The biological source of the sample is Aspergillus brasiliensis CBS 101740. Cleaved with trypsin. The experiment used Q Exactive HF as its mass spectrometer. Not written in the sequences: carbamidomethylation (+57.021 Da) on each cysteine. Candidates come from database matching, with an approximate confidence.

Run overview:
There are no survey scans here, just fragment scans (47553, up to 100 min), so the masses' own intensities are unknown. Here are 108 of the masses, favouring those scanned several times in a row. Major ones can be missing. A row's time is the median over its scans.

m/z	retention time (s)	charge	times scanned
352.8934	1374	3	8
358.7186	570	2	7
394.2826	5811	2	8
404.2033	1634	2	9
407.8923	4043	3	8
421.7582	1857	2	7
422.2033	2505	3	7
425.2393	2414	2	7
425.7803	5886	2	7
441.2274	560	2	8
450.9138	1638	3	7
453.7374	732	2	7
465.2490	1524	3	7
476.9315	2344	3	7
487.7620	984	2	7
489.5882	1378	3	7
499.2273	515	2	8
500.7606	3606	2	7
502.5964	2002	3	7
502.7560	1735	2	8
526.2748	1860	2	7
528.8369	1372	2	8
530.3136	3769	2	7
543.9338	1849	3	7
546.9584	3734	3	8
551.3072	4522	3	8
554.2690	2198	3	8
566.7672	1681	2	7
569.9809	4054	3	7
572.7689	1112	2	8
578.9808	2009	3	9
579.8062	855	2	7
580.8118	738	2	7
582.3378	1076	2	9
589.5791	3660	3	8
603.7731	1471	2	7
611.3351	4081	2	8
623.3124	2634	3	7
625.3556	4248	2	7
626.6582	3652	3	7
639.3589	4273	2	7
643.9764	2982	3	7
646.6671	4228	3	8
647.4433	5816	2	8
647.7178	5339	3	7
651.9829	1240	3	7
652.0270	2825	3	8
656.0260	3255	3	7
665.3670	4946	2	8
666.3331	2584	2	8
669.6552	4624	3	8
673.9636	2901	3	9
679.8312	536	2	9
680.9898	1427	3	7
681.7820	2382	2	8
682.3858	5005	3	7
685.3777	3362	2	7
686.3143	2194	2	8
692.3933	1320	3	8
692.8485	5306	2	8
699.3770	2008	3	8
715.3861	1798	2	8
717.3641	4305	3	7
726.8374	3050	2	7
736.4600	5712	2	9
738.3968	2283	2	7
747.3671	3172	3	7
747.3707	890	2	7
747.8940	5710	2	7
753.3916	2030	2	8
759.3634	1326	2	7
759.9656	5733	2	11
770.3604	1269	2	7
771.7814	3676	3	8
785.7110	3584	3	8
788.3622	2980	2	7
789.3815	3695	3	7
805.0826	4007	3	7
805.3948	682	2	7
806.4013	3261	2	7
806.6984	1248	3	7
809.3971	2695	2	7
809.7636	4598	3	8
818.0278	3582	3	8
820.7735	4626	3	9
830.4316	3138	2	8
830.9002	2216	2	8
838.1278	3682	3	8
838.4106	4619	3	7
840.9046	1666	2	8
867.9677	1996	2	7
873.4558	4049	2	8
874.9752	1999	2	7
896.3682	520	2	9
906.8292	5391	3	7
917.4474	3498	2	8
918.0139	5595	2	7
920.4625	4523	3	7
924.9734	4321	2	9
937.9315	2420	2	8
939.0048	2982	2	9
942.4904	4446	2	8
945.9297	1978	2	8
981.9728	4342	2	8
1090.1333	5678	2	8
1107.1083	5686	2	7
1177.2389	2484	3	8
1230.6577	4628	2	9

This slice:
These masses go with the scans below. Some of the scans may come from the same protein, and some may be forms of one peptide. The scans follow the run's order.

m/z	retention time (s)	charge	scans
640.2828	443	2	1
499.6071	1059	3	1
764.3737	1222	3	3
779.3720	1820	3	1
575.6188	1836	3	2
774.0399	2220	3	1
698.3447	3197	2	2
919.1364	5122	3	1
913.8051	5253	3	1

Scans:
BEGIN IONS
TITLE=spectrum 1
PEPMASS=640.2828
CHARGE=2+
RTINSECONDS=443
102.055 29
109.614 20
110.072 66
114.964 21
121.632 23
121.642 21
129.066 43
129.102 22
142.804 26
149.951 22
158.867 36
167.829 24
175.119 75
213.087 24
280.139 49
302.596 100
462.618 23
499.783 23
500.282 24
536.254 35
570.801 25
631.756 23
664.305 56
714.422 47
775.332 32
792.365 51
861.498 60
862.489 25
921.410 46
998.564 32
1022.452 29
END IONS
Rank 1: AGETEQQTMER, 99%
From: STI1 domain-containing protein (ASPBRDRAFT_420389, A0A1L9U4F9)
Explained peaks: 102.055: immonium E; 129.066: b2; 175.119: y1; 536.254: y4; 664.305: y5; 775.332: y6-NH3; 792.365: y6; 921.410: y7; 1022.452: y8

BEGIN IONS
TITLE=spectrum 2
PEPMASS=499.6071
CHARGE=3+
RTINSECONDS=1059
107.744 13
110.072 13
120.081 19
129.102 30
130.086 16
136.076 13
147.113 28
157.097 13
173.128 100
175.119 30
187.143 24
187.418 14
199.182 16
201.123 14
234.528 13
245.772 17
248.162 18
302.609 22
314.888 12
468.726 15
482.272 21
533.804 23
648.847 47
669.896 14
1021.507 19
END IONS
Rank 1: SLTEHRTPDVLTK, 90%
From: STI1 domain-containing protein (ASPBRDRAFT_420389, A0A1L9U4F9)
Explained peaks: 110.072: immonium H; 129.102: y1-H2O; 130.086: y1-NH3; 147.113: y1; 173.128: a2; 201.123: b2; 248.162: y2; 533.804: y9++; 648.847: y11++

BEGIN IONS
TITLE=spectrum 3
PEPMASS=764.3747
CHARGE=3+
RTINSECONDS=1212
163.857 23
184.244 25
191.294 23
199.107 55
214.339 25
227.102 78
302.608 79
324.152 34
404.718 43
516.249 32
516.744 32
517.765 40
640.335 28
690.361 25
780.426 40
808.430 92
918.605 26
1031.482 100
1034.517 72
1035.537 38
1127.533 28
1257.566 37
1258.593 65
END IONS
Rank 1: KREPEPAPEPEPEDEETIAK, 90%
From: STI1 domain-containing protein (ASPBRDRAFT_420389, A0A1L9U4F9)
Explained peaks: 199.107: int(EP-CO); 227.102: int(EP); 324.152: int(PEP); 404.718: b7++; 516.249: y9++; 517.765: b9++; 640.335: b5; 690.361: y6; 780.426: a7; 808.430: b7; 1031.482: y9; 1034.517: b9; 1257.566: y11

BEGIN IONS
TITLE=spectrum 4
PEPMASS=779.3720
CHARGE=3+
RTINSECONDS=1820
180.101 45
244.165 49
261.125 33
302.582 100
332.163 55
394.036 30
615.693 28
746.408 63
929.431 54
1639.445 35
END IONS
Rank 1: LM[Oxidation]AFPQAVQDCDEATKRDPK, 90%
From: STI1 domain-containing protein (ASPBRDRAFT_420389, A0A1L9U4F9)
Explained peaks: 180.101: y3++; 244.165: y2; 261.125: b2; 332.163: b3; 929.431: y16++

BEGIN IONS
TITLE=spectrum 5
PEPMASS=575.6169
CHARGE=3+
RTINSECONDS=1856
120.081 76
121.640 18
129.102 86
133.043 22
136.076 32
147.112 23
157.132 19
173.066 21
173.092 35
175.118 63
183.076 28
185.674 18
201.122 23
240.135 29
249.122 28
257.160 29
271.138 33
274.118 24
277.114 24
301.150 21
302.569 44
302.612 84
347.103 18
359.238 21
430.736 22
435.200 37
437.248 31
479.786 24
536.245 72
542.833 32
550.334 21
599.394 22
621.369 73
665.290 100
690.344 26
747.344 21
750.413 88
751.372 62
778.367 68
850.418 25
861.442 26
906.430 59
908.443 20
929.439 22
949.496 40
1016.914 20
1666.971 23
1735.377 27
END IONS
Rank 1: FEKGDLQGAIETCQK at M+1, 99%
From: STI1 domain-containing protein (ASPBRDRAFT_420389, A0A1L9U4F9)
Explained peaks: 120.081: immonium F; 129.102: y1-H2O; 133.043: immonium C(cam); 147.112: y1; 249.122: a2; 257.160: y2-H2O; 277.114: b2; 301.150: int(KGD); 435.200: y3; 536.245: y4; 665.290: y5; 690.344: b6; 778.367: y6; 906.430: y8; 929.439: b9-NH3

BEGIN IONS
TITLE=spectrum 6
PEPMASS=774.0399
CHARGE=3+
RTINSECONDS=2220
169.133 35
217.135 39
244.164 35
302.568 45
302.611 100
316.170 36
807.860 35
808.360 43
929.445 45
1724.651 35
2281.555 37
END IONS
Compared with scan 4, this peptide measures about 16.00 Da lighter. Recurring here: that scan's y2 and y16++. Shifted by that mass: scan 4's b3 to 316.170.
Rank 1: LMAFPQAVQDCDEATKRDPK, 60%
From: STI1 domain-containing protein (ASPBRDRAFT_420389, A0A1L9U4F9), if the peptide is right
Explained peaks: 217.135: a2; 244.164: y2; 316.170: b3; 808.360: y14-NH3++; 929.445: y16++

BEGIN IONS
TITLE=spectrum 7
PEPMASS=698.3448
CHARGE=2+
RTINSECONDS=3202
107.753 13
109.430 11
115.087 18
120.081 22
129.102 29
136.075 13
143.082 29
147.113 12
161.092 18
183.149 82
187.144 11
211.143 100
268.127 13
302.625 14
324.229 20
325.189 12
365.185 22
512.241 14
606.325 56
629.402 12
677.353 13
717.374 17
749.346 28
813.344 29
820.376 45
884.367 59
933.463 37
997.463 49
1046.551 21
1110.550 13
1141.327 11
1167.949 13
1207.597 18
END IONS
Rank 1: TSPLLADADFM[Oxidation]AK, 99%
From: STI1 domain-containing protein (ASPBRDRAFT_420389, A0A1L9U4F9)
Explained peaks: 120.081: immonium F; 129.102: y1-H2O; 147.113: y1; 161.092: a2; 268.127: b3-H2O; 324.229: int(PLL); 365.185: y3; 749.346: y7-CH4SO; 813.344: y7; 933.463: y9-CH4SO; 997.463: y9; 1046.551: y10-CH4SO; 1110.550: y10; 1207.597: y11

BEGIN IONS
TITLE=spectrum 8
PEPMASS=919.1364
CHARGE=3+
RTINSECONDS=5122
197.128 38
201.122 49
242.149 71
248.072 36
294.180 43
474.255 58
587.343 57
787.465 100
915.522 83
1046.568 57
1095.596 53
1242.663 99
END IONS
Rank 1: IQNDPEIM[Oxidation]SILQDPVMQSILQQAK, 90%
From: STI1 domain-containing protein (ASPBRDRAFT_420389, A0A1L9U4F9)
Explained peaks: 197.128: int(PV); 201.122: y2-NH3; 242.149: b2; 294.180: y5++; 587.343: y5; 787.465: y7; 915.522: y8; 1046.568: y9; 1242.663: y11

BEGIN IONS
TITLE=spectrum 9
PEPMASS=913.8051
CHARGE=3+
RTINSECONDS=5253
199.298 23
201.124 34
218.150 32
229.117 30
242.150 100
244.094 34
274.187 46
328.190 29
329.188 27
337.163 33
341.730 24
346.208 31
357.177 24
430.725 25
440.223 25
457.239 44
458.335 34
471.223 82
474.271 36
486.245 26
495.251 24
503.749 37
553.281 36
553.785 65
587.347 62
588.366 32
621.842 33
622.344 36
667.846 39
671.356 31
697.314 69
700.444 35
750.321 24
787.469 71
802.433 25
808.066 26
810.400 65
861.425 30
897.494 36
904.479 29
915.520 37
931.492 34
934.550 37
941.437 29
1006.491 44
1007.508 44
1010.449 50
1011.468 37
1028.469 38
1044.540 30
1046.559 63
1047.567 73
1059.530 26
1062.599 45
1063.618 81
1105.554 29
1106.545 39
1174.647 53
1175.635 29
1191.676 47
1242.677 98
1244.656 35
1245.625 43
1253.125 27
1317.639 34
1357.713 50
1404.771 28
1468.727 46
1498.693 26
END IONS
Relative to scan 8, the neutral mass is about 15.99 Da lighter. Shared peaks include that scan's b2, y5, y7, y8, y9 and y11.
Rank 1: IQNDPEIMSILQDPVMQSILQQAK, 99%
From: STI1 domain-containing protein (ASPBRDRAFT_420389, A0A1L9U4F9)
Explained peaks: 201.124: y2-NH3; 218.150: y2; 242.150: b2; 244.094: int(QD); 329.188: y3-NH3; 346.208: y3; 357.177: int(LQD); 457.239: y4-NH3; 471.223: b4; 474.271: y4; 587.347: y5; 621.842: y11++; 622.344: y11++ 13C; 697.314: b6; 700.444: y6; 787.469: y7; 810.400: b7; 915.520: y8; 941.437: b8; 1010.449: b9-H2O; 1028.469: b9; 1046.559: y9; 1047.567: y9 13C; 1242.677: y11; 1357.713: y12; 1468.727: y13-NH3
Probably co-isolated: QHAPVSGTVEVIDVIQGAAYLEVLVK (3+, m/z 912.50): 337.163: b3; 458.335: y4; 1006.491: b10; 1105.554: b11

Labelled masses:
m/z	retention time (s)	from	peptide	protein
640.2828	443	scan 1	AGETEQQTMER	STI1 domain-containing protein (A0A1L9U4F9)
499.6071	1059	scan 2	SLTEHRTPDVLTK	STI1 domain-containing protein (A0A1L9U4F9)
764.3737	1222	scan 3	KREPEPAPEPEPEDEETIAK	STI1 domain-containing protein (A0A1L9U4F9)
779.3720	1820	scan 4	LM[Oxidation]AFPQAVQDCDEATKRDPK	STI1 domain-containing protein (A0A1L9U4F9)
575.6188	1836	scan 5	FEKGDLQGAIETCQK at M+1	STI1 domain-containing protein (A0A1L9U4F9)
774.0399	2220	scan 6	LMAFPQAVQDCDEATKRDPK (uncertain)	STI1 domain-containing protein (A0A1L9U4F9), if the peptide is right
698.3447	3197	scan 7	TSPLLADADFM[Oxidation]AK	STI1 domain-containing protein (A0A1L9U4F9)
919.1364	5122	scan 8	IQNDPEIM[Oxidation]SILQDPVMQSILQQAK	STI1 domain-containing protein (A0A1L9U4F9)
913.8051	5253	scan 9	IQNDPEIMSILQDPVMQSILQQAK	STI1 domain-containing protein (A0A1L9U4F9)

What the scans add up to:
- Scans 1, 2, 3, 4, 5, 7, 8 and 9: 7 peptides of STI1 domain-containing protein (ASPBRDRAFT_420389, A0A1L9U4F9). These scans cover residues 23-35, 102-121, 172-186, 224-236, 305-324 and 380-414 of its 446 residues. Scan 6 may belong here too.